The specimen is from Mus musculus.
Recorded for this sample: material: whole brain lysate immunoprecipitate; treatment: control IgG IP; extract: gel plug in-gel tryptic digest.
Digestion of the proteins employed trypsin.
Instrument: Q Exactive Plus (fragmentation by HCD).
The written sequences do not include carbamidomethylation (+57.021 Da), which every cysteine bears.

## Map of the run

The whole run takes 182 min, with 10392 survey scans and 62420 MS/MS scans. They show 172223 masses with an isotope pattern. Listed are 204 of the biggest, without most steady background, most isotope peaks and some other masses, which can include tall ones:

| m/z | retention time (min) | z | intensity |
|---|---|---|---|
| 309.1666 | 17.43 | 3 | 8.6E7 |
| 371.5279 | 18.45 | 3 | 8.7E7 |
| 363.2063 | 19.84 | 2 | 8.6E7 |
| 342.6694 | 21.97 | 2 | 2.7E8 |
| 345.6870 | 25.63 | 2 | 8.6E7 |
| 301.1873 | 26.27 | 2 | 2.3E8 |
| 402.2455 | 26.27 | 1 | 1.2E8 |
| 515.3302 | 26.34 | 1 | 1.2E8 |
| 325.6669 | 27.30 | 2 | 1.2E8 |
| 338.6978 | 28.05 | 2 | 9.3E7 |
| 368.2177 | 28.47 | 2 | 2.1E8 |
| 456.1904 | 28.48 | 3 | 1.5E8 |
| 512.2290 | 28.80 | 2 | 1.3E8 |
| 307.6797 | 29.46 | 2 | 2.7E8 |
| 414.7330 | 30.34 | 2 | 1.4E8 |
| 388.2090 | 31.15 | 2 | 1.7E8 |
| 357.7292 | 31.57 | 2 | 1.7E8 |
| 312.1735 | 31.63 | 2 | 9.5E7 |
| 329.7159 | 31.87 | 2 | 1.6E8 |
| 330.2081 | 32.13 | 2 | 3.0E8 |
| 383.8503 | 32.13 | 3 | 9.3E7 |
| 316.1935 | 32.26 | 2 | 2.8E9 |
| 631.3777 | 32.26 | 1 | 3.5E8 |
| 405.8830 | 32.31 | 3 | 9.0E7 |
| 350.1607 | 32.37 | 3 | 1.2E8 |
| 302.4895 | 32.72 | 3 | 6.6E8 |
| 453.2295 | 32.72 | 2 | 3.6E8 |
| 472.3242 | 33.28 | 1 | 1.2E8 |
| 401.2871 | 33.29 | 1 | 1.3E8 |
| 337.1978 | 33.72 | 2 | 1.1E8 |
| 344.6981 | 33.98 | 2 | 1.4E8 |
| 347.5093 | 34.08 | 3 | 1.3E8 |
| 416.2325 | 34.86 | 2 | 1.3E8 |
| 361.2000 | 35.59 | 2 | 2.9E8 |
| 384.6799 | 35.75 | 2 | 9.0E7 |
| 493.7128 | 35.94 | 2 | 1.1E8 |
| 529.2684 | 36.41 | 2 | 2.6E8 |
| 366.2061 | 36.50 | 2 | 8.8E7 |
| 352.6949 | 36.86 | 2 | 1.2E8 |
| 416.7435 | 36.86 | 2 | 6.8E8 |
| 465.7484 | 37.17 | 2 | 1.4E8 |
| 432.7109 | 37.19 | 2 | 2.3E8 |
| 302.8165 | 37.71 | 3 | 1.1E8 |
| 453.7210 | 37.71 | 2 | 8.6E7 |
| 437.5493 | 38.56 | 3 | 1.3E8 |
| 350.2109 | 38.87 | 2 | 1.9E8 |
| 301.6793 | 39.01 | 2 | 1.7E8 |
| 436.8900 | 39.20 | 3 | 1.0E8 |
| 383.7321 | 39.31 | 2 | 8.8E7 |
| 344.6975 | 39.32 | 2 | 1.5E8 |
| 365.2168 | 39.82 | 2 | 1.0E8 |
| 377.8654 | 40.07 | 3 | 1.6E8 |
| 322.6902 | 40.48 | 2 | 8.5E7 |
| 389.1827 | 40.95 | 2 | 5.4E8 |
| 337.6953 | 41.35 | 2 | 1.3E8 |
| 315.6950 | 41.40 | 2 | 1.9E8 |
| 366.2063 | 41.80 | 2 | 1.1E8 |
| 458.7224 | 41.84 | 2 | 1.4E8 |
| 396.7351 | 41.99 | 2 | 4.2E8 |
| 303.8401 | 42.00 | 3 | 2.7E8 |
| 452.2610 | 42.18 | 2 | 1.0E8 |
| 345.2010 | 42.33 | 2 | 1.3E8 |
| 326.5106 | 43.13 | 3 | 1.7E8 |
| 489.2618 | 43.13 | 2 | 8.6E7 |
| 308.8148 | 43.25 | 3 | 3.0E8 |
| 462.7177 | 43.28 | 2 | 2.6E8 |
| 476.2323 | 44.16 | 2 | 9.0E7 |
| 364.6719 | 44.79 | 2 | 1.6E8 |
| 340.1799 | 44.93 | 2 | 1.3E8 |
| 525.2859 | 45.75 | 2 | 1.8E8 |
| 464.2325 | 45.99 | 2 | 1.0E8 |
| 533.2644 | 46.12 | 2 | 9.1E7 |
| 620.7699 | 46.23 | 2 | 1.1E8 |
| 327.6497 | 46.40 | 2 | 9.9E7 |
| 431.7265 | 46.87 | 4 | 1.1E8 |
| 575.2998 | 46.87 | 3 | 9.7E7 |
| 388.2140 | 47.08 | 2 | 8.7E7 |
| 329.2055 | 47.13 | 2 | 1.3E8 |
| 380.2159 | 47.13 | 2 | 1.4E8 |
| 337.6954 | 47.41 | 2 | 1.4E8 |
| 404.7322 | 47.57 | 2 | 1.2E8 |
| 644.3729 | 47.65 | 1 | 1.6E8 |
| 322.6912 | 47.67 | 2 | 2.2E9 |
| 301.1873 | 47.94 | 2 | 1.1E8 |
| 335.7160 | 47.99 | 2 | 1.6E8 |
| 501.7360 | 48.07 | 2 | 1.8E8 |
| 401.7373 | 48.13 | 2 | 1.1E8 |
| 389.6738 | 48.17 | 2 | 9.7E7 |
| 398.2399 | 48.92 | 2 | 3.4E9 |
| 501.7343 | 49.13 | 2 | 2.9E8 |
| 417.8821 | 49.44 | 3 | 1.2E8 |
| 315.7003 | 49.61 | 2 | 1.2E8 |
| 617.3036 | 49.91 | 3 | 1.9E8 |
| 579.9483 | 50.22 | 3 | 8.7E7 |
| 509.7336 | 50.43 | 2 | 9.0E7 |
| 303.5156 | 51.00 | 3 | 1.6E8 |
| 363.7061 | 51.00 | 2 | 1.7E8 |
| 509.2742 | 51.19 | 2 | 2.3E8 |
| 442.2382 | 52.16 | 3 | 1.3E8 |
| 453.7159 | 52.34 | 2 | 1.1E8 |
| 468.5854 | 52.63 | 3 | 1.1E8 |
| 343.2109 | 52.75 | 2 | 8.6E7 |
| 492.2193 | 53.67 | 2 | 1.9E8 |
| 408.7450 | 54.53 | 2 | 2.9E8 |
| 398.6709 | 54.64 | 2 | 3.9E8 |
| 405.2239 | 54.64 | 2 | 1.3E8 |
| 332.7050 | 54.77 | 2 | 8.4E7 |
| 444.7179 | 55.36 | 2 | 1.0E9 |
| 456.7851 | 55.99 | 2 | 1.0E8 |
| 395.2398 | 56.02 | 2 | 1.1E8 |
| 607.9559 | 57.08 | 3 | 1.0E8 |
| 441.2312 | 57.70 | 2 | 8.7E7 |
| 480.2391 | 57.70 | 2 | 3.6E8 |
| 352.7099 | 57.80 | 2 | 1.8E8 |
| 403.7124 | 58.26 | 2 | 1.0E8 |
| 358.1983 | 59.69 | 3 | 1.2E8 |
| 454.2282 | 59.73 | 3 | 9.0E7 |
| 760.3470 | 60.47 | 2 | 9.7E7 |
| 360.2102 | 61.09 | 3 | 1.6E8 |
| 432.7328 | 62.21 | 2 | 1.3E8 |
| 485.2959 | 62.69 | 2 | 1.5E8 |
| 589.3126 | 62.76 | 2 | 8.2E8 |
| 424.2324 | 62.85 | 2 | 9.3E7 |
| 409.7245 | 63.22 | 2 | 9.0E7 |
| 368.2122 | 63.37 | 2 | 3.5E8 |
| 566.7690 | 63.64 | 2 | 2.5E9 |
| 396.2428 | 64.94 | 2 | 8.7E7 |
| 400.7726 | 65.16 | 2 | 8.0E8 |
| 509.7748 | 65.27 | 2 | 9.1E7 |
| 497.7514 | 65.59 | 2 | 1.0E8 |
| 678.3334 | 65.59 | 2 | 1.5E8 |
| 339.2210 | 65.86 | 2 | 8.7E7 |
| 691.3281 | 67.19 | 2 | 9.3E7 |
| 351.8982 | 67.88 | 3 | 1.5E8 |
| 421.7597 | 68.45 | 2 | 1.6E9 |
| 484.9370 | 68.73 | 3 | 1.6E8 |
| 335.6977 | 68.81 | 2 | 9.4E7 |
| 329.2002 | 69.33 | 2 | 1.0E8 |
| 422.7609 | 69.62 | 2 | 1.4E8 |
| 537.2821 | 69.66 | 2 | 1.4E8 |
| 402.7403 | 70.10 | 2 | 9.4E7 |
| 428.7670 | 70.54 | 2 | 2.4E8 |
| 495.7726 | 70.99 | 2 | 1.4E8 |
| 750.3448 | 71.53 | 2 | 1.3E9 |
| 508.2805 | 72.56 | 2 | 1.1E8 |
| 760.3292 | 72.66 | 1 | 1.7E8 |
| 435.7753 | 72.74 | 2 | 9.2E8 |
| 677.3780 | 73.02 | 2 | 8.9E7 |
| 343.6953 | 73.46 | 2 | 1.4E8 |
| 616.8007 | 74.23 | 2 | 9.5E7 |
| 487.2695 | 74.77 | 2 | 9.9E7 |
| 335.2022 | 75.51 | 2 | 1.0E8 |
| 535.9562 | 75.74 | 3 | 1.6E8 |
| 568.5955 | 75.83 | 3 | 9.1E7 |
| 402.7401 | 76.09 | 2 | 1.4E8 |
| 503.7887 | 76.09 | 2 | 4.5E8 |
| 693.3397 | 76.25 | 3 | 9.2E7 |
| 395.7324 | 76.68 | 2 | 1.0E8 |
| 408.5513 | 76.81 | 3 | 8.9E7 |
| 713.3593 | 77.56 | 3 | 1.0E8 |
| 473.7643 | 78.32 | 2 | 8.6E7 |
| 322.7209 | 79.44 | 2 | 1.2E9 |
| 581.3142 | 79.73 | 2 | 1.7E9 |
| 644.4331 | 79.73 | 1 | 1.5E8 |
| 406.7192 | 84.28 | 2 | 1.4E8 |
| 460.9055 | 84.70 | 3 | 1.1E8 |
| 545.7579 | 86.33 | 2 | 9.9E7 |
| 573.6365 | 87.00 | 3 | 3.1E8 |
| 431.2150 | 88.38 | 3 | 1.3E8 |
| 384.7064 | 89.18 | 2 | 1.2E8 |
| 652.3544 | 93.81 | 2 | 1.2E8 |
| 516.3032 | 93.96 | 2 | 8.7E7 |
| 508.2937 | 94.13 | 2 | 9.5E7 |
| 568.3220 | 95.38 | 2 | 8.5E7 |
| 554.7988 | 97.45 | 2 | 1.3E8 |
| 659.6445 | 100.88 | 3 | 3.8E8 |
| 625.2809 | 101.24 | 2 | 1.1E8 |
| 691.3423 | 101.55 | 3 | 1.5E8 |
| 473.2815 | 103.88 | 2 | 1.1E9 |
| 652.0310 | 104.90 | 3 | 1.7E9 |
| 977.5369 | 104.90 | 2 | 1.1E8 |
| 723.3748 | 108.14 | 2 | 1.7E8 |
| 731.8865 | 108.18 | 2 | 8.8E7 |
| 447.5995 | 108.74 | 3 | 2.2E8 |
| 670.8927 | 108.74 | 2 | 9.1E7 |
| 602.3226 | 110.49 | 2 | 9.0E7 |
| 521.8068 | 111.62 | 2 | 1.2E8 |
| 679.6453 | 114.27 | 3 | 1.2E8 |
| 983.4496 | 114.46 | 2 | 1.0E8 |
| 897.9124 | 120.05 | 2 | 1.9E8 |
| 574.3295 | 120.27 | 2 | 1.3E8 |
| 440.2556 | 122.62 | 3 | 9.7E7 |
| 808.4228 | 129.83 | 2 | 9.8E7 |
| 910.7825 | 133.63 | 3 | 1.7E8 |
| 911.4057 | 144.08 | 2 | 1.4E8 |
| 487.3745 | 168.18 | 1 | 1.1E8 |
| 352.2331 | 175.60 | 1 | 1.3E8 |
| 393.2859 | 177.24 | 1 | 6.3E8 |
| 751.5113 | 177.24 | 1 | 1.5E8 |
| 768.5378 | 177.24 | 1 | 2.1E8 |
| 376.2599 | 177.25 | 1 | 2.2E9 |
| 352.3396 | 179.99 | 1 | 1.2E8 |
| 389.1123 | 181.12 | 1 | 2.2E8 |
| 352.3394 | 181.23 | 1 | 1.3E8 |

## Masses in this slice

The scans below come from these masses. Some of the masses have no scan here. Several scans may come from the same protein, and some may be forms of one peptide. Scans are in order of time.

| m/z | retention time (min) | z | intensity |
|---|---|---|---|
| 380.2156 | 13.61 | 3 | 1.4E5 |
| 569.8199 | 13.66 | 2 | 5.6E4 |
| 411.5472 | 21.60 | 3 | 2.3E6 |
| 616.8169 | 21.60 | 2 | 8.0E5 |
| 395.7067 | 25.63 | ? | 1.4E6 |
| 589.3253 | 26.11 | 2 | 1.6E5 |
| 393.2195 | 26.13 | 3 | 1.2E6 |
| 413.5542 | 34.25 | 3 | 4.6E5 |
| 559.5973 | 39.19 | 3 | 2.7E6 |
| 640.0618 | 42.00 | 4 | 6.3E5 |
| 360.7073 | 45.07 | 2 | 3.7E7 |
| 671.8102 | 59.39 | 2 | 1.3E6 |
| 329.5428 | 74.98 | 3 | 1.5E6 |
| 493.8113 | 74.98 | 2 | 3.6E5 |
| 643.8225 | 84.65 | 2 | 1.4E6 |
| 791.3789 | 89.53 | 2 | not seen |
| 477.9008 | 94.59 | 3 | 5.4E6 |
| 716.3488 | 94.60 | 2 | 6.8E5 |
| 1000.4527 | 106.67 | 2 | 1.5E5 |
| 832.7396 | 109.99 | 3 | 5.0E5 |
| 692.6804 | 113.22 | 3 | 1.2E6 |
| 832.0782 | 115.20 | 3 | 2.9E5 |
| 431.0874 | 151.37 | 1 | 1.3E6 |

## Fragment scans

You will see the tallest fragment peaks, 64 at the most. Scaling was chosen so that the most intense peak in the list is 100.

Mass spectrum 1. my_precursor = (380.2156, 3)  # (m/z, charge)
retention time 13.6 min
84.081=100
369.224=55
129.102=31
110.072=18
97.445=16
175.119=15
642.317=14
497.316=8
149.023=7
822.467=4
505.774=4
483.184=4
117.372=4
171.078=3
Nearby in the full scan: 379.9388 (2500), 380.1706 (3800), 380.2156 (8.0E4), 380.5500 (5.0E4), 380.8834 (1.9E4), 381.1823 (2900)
Rank 1: KTSTSHKPPR (confident, 99%)
Source protein: Microtubule-associated protein 6 (Map6, Q7TSJ2)
Peak identities:
K-NH3 immonium 84.081
y3 369.224
H immonium 110.072
y1 175.119
b6 642.317
y4 497.316
y7 822.467
y9++ 505.774

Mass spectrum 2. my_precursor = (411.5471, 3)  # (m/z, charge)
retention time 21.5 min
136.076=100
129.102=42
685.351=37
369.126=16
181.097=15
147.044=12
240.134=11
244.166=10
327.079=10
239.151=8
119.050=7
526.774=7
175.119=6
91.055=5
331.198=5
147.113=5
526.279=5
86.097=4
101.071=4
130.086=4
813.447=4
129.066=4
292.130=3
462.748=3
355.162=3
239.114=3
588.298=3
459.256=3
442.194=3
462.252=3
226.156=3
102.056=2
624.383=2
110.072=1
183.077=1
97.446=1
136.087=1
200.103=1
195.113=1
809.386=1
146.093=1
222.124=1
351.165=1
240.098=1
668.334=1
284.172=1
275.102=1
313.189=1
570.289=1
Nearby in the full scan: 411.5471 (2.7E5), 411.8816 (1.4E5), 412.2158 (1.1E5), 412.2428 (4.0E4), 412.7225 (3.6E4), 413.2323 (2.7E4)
Rank 1: YQQKPEQSPK (confident, 99%)
Source protein: Ig kappa chain V-V region MOPC 21 (P01634)
Peak identities:
Y immonium 136.076
y1-H2O 129.102
y6 685.351
y2 244.166
y9-NH3++ 526.774
y3 331.198
y1 147.113
y9-H2O++ 526.279
Q immonium 101.071
y1-NH3 130.086
y7 813.447
b2 292.130
y8-NH3++ 462.748
int(PEQ) 355.162
y5 588.298
y4 459.256
int(PEQS) 442.194
y8-H2O++ 462.252
y2-H2O 226.156
E immonium 102.056
b2-NH3 275.102
y3-H2O 313.189
y5-H2O 570.289

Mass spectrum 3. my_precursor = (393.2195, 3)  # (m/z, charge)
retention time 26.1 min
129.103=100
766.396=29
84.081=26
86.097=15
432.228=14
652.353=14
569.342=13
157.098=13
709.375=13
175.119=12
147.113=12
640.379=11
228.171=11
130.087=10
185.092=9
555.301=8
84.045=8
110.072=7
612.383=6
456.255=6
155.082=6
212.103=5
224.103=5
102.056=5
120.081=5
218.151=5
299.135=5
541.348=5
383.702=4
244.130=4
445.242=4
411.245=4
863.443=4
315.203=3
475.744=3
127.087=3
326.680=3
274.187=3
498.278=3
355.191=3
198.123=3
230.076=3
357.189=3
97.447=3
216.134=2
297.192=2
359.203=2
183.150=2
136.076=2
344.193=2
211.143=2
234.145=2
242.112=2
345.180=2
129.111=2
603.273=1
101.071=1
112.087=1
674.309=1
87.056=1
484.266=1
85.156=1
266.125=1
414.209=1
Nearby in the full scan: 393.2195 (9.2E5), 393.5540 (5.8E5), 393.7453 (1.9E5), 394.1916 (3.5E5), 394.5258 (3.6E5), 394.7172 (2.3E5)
Rank 1: VKSPGGPGSHVR (confident, 99%)
Source protein: Tripartite motif-containing protein 3 (Trim3, Q9R1R2)
Peak identities:
y8 766.396
K-NH3 immonium 84.081
y9++ 432.228
y6 652.353
y7 709.375
y1 175.119
b2 228.171
y5 555.301
H immonium 110.072
int(PGG) 212.103
int(SPG-H2O) 224.103
int(SPGG) 299.135
y8++ 383.702
y3 411.245
y9 863.443
b3 315.203
y10++ 475.744
y6++ 326.680
y2 274.187
y4 498.278
y7++ 355.191
b3-H2O 297.192
b2-NH3 211.143
int(SPG) 242.112
R-NH3 immonium 112.087

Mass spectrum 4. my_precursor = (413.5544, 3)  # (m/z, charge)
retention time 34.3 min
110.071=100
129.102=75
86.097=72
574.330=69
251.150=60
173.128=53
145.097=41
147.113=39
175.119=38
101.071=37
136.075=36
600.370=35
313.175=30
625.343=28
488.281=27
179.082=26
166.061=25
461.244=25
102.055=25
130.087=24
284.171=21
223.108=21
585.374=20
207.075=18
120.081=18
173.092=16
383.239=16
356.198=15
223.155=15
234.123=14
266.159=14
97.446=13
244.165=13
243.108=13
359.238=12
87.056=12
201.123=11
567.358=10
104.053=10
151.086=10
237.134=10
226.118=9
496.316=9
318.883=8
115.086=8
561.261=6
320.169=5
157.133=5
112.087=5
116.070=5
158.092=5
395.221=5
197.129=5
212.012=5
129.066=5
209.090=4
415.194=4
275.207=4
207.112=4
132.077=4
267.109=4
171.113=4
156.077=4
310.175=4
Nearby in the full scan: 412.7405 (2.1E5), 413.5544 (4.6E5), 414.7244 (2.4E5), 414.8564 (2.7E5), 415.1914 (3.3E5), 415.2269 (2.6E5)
Rank 1: TANQEQAIVHK (confident, 99%)
Source protein: Protein-lysine N-trimethyltransferase SMYD5 (Smyd5, Q3TYX3)
Peak identities:
H immonium 110.071
y1-H2O 129.102
L/I immonium 86.097
a2 145.097
y1 147.113
Q immonium 101.071
E immonium 102.055
y1-NH3 130.087
y2 284.171
b2 173.092
y3 383.239
y2-H2O 266.159
N immonium 87.056
y5 567.358
b4 415.194

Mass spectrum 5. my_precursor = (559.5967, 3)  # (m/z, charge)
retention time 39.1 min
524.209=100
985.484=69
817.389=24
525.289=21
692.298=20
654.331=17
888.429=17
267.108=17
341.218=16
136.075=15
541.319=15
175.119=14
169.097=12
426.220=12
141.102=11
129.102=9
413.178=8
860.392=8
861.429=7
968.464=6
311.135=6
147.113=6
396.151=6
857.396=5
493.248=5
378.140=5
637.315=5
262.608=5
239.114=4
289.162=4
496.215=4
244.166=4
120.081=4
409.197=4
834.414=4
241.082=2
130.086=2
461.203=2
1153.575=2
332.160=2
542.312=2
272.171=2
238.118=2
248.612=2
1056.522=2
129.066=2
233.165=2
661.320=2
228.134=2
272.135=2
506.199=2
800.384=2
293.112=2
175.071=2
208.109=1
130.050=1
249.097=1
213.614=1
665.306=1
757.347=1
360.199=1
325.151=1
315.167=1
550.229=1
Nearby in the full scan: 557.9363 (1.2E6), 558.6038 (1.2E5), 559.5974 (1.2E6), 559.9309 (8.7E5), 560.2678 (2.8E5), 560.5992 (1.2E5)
Rank 1: HEEQPAPAYEVHNR (confident, 99%)
Source protein: Tight junction protein 1 (Tjp1, P39447)
Peak identities:
b4 524.209
y8 985.484
y6 817.389
y4 525.289
b6 692.298
y5 654.331
y7 888.429
b2 267.108
Y immonium 136.075
y1 175.119
int(PA) 169.097
y3 426.220
int(PA-CO) 141.102
b8 860.392
y8-NH3 968.464
b5++ 311.135
b3 396.151
y8++ 493.248
b3-H2O 378.140
b4++ 262.608
a2 239.114
y2 289.162
a4 496.215
y6++ 409.197
int(PAYE) 461.203
y10 1153.575
int(PAY) 332.160
y9 1056.522
y2-NH3 272.135
b4-H2O 506.199
int(YE) 293.112
b2-H2O 249.097
y3++ 213.614

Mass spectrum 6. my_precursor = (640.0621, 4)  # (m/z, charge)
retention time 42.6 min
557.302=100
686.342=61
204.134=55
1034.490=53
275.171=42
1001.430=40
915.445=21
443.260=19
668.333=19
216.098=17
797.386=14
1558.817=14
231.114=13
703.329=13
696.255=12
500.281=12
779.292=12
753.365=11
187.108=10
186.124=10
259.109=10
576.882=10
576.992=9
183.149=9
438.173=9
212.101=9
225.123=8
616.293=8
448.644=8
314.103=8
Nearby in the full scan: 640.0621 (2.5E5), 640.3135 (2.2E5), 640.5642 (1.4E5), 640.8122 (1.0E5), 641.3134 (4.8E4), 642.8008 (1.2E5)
Rank 1: NEGHEEKPLPPAQSQTQEGGPAAGK (fairly confident, 90%)
Source protein: Microtubule-associated protein 6 (Map6, Q7TSJ2)
Peak identities:
y7 557.302
y8 686.342
y2 204.134
b9 1034.490
y3 275.171
y10 915.445
y5 443.260
y8-H2O 668.333
a2 216.098
b6 696.255
y6 500.281
y16-H2O++ 753.365
y2-NH3 187.108
y2-H2O 186.124
b4 438.173
int(GGP) 212.101

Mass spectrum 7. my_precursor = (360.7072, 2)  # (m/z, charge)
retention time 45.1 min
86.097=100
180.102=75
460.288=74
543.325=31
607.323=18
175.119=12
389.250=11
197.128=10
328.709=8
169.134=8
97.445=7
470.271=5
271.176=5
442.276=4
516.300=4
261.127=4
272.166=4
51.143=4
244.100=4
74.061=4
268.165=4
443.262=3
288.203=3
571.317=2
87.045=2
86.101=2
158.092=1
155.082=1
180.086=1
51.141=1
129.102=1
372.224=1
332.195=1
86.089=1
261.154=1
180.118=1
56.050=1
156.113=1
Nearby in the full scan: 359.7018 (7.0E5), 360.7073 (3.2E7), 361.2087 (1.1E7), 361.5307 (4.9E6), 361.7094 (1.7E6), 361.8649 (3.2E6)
Rank 1: LM[+15.9949]GAGKK (leaning, 75%); else none of these (doubtful, 25%)
Source protein: Small acidic protein (Smap, Q9R0P4), if the peptide is right
Peak identities:
L/I immonium 86.097
y5 460.288
y6-CH4SO 543.325
y6 607.323
b2-CH4SO 197.128
p-CH4SO++ 328.709
b2 261.127
y5-NH3 443.262
y1-H2O 129.102

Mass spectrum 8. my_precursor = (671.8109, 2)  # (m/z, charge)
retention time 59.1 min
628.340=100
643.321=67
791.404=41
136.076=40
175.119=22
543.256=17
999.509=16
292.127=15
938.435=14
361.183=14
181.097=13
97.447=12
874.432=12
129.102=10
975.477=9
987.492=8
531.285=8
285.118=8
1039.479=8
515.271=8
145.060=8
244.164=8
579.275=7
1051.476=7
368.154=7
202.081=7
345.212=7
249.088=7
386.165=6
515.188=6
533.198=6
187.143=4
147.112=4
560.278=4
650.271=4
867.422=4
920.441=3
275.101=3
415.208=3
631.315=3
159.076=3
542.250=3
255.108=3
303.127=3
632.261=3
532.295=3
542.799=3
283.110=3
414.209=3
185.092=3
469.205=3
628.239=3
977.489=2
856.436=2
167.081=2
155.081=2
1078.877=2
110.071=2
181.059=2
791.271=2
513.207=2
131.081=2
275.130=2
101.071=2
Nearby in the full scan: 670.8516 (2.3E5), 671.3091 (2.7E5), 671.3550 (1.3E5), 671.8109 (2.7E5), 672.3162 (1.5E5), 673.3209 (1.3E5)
Rank 1: YQMNNISTM[+15.9949]PK (fairly confident, 90%)
Source protein: Tight junction protein 1 (Tjp1, P39447)
Peak identities:
Y immonium 136.076
b2 292.127
y1-H2O 129.102
y2 244.164
y5 579.275
y9 1051.476
y1 147.112
y8 920.441
b2-NH3 275.101
Q immonium 101.071

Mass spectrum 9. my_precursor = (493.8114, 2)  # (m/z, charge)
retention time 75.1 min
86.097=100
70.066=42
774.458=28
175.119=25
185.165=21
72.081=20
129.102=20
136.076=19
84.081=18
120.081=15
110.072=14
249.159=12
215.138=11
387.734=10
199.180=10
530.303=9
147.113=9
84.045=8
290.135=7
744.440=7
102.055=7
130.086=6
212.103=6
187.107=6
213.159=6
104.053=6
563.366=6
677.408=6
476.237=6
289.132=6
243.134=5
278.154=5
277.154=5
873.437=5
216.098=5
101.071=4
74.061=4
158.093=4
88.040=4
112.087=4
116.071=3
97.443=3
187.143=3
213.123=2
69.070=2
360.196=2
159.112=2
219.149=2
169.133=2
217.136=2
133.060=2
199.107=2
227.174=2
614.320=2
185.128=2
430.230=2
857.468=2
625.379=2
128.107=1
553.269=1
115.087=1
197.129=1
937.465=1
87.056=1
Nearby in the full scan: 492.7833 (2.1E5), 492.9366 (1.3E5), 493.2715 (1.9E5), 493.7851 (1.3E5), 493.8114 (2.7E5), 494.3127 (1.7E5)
Rank 1: IVPNFIKR (fairly confident, 90%)
Source protein: LanC-like protein 2 (Lancl2, Q9JJK2)
Peak identities:
L/I immonium 86.097
P immonium 70.066
y6 774.458
y1 175.119
a2 185.165
V immonium 72.081
K-NH3 immonium 84.081
F immonium 120.081
y6++ 387.734
int(PN) 212.103
b2 213.159
y4 563.366
y5 677.408
y1-NH3 158.093
R-NH3 immonium 112.087
int(VP-CO) 169.133
int(VP) 197.129
N immonium 87.056

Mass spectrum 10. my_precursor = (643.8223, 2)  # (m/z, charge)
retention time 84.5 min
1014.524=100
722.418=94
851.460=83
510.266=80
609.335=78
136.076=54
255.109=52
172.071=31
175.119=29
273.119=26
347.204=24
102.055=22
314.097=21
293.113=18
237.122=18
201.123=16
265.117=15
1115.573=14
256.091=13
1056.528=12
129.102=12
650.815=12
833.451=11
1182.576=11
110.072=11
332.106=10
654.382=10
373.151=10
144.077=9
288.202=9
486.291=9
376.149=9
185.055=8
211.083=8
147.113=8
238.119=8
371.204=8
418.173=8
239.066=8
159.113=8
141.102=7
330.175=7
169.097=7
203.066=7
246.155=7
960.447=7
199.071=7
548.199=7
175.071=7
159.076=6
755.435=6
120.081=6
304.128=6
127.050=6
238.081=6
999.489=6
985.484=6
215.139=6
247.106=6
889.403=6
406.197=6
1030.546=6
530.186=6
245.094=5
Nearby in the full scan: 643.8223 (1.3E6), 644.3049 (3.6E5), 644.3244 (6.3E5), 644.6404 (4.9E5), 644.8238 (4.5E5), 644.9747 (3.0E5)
Rank 1: NGTYELVYTAR (confident, 99%)
Source protein: Tripartite motif-containing protein 3 (Trim3, Q9R1R2)
Peak identities:
y8 1014.524
y6 722.418
y7 851.460
y4 510.266
y5 609.335
Y immonium 136.076
b3-H2O 255.109
b2 172.071
y1 175.119
b3 273.119
y3 347.204
E immonium 102.055
int(YE) 293.113
int(TY-CO) 237.122
int(TY) 265.117
y9 1115.573
b3-NH3 256.091
y7-H2O 833.451
a2 144.077
b4-H2O 418.173
y3-NH3 330.175
y2 246.155
b5-NH3 548.199
int(GT) 159.076
int(TY-H2O) 247.106
int(YEL) 406.197

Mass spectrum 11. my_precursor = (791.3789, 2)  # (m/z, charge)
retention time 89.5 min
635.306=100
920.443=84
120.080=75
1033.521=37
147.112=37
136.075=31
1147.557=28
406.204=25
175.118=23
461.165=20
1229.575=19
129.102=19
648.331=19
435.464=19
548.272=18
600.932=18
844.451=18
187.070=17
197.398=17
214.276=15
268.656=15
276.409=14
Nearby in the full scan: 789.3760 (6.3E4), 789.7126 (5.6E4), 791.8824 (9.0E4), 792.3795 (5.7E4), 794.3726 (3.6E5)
Rank 1: GEFTNLQ[+0.9840]GVSAASSGR (fairly confident, 95%)
Source protein: Tripartite motif-containing protein 3 (Trim3, Q9R1R2)
Peak identities:
y7 635.306
y10 920.443
F immonium 120.080
y11 1033.521
y12 1147.557
y4 406.204
y1 175.118
y6 548.272
b2 187.070

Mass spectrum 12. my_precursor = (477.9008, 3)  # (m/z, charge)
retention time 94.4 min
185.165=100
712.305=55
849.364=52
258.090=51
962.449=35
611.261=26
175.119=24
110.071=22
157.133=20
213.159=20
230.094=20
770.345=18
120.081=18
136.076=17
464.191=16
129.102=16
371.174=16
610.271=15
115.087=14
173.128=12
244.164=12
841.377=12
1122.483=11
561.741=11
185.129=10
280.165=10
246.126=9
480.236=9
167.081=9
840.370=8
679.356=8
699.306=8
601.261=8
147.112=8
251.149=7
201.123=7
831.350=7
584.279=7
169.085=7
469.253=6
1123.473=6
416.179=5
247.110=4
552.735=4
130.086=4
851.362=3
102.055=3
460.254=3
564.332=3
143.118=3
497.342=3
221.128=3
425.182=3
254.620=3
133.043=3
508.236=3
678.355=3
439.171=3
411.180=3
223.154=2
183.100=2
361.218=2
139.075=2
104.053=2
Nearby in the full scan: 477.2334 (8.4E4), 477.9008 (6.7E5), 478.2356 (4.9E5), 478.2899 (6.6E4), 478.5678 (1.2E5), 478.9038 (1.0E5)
Rank 1: VLPCLHTFCER (confident, 99%)
Source protein: Tripartite motif-containing protein 3 (Trim3, Q9R1R2) (or a close relative)
Peak identities:
a2 185.165
y5 712.305
y6 849.364
int(PC) 258.090
y7 962.449
y4 611.261
y1 175.119
H immonium 110.071
b2 213.159
int(PC-CO) 230.094
F immonium 120.081
y3 464.191
int(LPC) 371.174
y9++ 610.271
y8 1122.483
y8++ 561.741
y9-H2O++ 601.261
int(LH) 251.149
y6-H2O 831.350
y6-H2O++ 416.179
y8-H2O++ 552.735
E immonium 102.055
y6++ 425.182
C(cam) immonium 133.043
int(PCLH) 508.236
int(CLH) 411.180
int(LH-CO) 223.154

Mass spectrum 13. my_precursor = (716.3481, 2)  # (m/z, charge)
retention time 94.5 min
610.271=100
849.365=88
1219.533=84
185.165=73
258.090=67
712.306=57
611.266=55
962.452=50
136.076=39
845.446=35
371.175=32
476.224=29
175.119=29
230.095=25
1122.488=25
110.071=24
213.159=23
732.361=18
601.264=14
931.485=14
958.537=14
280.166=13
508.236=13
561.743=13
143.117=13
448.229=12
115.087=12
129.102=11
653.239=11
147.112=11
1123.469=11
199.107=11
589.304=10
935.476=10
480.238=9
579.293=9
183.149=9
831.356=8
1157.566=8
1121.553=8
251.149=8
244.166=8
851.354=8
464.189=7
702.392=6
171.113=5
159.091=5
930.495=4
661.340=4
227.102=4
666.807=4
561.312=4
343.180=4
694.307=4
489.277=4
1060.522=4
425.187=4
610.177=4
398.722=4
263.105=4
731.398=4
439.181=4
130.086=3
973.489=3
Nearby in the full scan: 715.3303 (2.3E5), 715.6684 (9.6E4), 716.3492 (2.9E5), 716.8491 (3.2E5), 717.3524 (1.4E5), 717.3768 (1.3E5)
The same neutral mass as scan 12, in a different charge state and at about the same time. Shared peaks include that scan's y4, y5, y6, y6++, y7, y8, y8++ and y9++.
Rank 1: VLPCLHTFCER (confident, 99%)
Source protein: Tripartite motif-containing protein 3 (Trim3, Q9R1R2) (or a close relative)
Peak identities:
y9++ 610.271
y6 849.365
y9 1219.533
a2 185.165
int(PC) 258.090
y5 712.306
y4 611.266
y7 962.452
int(LPC) 371.175
y1 175.119
int(PC-CO) 230.095
y8 1122.488
H immonium 110.071
b2 213.159
y9-H2O++ 601.264
int(PCLH) 508.236
y8++ 561.743
y6-H2O 831.356
int(LH) 251.149
y3 464.189
y10++ 666.807
y6++ 425.187

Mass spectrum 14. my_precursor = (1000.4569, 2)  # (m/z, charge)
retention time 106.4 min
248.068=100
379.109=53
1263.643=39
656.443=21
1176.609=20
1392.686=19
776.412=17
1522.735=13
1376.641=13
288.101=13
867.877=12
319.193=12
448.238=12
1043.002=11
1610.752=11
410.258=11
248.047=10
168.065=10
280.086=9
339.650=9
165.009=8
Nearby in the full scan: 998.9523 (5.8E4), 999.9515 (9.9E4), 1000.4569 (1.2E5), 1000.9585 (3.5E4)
Rank 1: unknown

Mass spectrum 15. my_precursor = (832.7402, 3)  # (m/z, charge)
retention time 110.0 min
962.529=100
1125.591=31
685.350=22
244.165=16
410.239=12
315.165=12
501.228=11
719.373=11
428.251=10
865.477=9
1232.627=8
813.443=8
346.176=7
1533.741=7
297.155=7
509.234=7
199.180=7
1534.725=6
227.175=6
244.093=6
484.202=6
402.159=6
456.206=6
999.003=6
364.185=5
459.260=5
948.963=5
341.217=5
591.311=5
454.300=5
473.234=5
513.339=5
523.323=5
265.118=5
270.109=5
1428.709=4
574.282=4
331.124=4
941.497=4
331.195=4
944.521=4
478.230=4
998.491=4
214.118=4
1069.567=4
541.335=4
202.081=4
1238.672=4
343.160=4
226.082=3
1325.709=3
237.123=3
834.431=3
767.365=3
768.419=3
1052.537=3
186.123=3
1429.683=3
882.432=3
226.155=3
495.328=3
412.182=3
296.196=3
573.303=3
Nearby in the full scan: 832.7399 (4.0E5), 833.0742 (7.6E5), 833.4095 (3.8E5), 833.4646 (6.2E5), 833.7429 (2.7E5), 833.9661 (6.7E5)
Relative to scan 2, the neutral mass is about 1263.58 Da heavier. Shared peaks include that scan's y2, y3, y4, y6 and y7.
Rank 1: ASENVVTYVS[+27.9949]WYQQKPEQSPK (fairly confident, 85%); else none of these (doubtful, 15%)
Source protein: Ig kappa chain V-V region MOPC 21 (P01634)
Peak identities:
y6 685.350
y2 244.165
b5 501.228
y10 1232.627
y7 813.443
int(VTY-H2O) 346.176
y12 1533.741
b5-NH3 484.202
b4 402.159
int(VTY) 364.185
y4 459.260
y15++ 948.963
a5 473.234
b3-H2O 270.109
int(SEN) 331.124
y8 941.497
y3 331.195
y16++ 998.491
y9 1069.567
int(ENV) 343.160
y12++ 767.365
y9-NH3 1052.537
y2-H2O 226.155

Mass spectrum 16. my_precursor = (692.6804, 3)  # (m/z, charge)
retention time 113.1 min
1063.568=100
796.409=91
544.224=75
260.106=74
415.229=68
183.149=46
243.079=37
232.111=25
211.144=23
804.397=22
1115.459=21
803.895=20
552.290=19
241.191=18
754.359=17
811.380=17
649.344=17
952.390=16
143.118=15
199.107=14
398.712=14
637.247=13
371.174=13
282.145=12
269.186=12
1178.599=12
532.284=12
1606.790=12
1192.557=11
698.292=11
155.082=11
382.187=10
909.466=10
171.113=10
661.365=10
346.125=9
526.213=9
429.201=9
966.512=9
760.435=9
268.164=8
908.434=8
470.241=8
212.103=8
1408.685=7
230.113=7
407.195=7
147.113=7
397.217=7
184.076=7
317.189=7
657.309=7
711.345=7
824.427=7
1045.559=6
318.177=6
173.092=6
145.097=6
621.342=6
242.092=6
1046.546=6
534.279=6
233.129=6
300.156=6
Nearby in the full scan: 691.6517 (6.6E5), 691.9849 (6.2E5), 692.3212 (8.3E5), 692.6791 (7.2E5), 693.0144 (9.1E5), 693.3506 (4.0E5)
Rank 1: VCPLPTTEDPGLPFHPNGK (confident, 99%)
Source protein: LanC-like protein 2 (Lancl2, Q9JJK2)
Peak identities:
y10 1063.568
y7 796.409
int(PTTED) 544.224
b2 260.106
y4 415.229
int(PL-CO) 183.149
a2 232.111
int(PL) 211.144
y15++ 13C 804.397
y15++ 803.895
y5 552.290
int(PGLPFH) 649.344
int(GL-CO) 143.118
int(PT) 199.107
y7++ 398.712
int(CPL) 371.174
int(PTT-H2O) 282.145
y11 1178.599
y10++ 532.284
y15 1606.790
int(PG) 155.082
int(PFH) 382.187
int(GL) 171.113
int(TED) 346.125
y9 966.512
int(PGL) 268.164
b4 470.241
int(PN) 212.103
y13 1408.685
y1 147.113
y4-H2O 397.217
y3 318.177
y10-NH3 1046.546
int(PTT) 300.156

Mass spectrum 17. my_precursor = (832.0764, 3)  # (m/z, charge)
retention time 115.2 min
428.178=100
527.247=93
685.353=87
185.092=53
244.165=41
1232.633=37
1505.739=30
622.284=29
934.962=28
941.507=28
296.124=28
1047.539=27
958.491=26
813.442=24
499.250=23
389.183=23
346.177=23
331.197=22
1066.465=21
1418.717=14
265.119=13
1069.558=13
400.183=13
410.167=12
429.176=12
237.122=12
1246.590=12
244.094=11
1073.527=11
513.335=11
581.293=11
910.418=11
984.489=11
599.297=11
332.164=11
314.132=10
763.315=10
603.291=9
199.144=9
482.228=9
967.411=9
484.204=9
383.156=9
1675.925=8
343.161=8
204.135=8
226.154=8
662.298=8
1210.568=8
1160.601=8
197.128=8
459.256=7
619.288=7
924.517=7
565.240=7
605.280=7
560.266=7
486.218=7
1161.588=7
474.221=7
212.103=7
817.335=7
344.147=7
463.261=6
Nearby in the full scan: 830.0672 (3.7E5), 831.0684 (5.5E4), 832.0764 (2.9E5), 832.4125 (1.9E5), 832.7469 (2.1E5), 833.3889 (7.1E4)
Relative to scan 15, the neutral mass is about 1.99 Da lighter. The peaks in common include that scan's y2, y3, y4, y6, y7, y8, y9 and y10.
Rank 1: [+26.0157]-ASENVVTYVSWYQQKPEQSPK (fairly confident, 90%)
Source protein: Ig kappa chain V-V region MOPC 21 (P01634)
Peak identities:
b4 428.178
b5 527.247
y6 685.353
b2 185.092
y2 244.165
y10 1232.633
y12 1505.739
y15++ 934.962
y8 941.507
b3-H2O 296.124
y7 813.442
a5 499.250
y3 331.197
y11 1418.717
int(TY) 265.119
y9 1069.558
a4 400.183
b4-H2O 410.167
int(TY-CO) 237.122
int(EN) 244.094
b18-H2O++ 1073.527
y16++ 984.489
b3 314.132
int(VV) 199.144
int(ENV) 343.161
y2-H2O 226.154
y4 459.256
int(SWYQ) 565.240

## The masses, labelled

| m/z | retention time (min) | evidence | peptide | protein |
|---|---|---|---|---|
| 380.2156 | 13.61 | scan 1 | KTSTSHKPPR | Map6 |
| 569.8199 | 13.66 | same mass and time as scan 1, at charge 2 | KTSTSHKPPR | Map6 |
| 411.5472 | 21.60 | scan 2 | YQQKPEQSPK | Ig kappa chain V-V region MOPC 21 (P01634) |
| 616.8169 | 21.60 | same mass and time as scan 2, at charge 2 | YQQKPEQSPK | Ig kappa chain V-V region MOPC 21 (P01634) |
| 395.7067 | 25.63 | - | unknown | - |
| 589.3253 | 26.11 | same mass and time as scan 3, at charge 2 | VKSPGGPGSHVR | Trim3 |
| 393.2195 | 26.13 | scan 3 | VKSPGGPGSHVR | Trim3 |
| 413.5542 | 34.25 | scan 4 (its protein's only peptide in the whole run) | TANQEQAIVHK | Smyd5 (rests on one peptide) |
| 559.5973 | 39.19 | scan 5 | HEEQPAPAYEVHNR | Tjp1 |
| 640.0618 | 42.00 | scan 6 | NEGHEEKPLPPAQSQTQEGGPAAGK | Map6 |
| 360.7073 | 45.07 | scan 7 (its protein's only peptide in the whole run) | LM[+15.9949]GAGKK (uncertain) | Smap, if the peptide is right (rests on one peptide) |
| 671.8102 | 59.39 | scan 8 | YQMNNISTM[+15.9949]PK | Tjp1 |
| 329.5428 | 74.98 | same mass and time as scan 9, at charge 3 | IVPNFIKR | Lancl2 |
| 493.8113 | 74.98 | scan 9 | IVPNFIKR | Lancl2 |
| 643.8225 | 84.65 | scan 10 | NGTYELVYTAR | Trim3 |
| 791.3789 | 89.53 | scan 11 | GEFTNLQ[+0.9840]GVSAASSGR | Trim3 |
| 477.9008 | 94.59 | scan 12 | VLPCLHTFCER | Trim3 (or a close relative) |
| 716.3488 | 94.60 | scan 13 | VLPCLHTFCER | Trim3 (or a close relative) |
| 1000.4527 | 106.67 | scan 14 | unknown | - |
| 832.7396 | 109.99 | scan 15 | ASENVVTYVS[+27.9949]WYQQKPEQSPK | Ig kappa chain V-V region MOPC 21 (P01634) |
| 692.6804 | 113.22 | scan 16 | VCPLPTTEDPGLPFHPNGK | Lancl2 |
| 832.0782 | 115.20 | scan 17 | [+26.0157]-ASENVVTYVSWYQQKPEQSPK | Ig kappa chain V-V region MOPC 21 (P01634) |
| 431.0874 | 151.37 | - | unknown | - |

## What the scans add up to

- Scans 1 and 6: 2 peptides of Microtubule-associated protein 6 (Map6, Q7TSJ2). These scans cover residues 248-272 and 515-524 of its 906 residues.
- Scans 2, 15 and 17: 2 peptides of Ig kappa chain V-V region MOPC 21 (P01634). These scans cover residues 54-74 of its 136 residues.
- Scans 3, 10, 11, 12 and 13: 4 peptides of Tripartite motif-containing protein 3 (Trim3, Q9R1R2). These scans cover residues 34-44, 383-393, 435-446 and 484-499 of its 744 residues. 1 of the peptides could also come from a close relative.
- Scans 5 and 8: 2 peptides of Tight junction protein 1 (Tjp1, P39447). These scans cover residues 1156-1169 and 1599-1609 of its 1745 residues.
- Scans 9 and 16: 2 peptides of LanC-like protein 2 (Lancl2, Q9JJK2). These scans cover residues 50-76 of its 450 residues.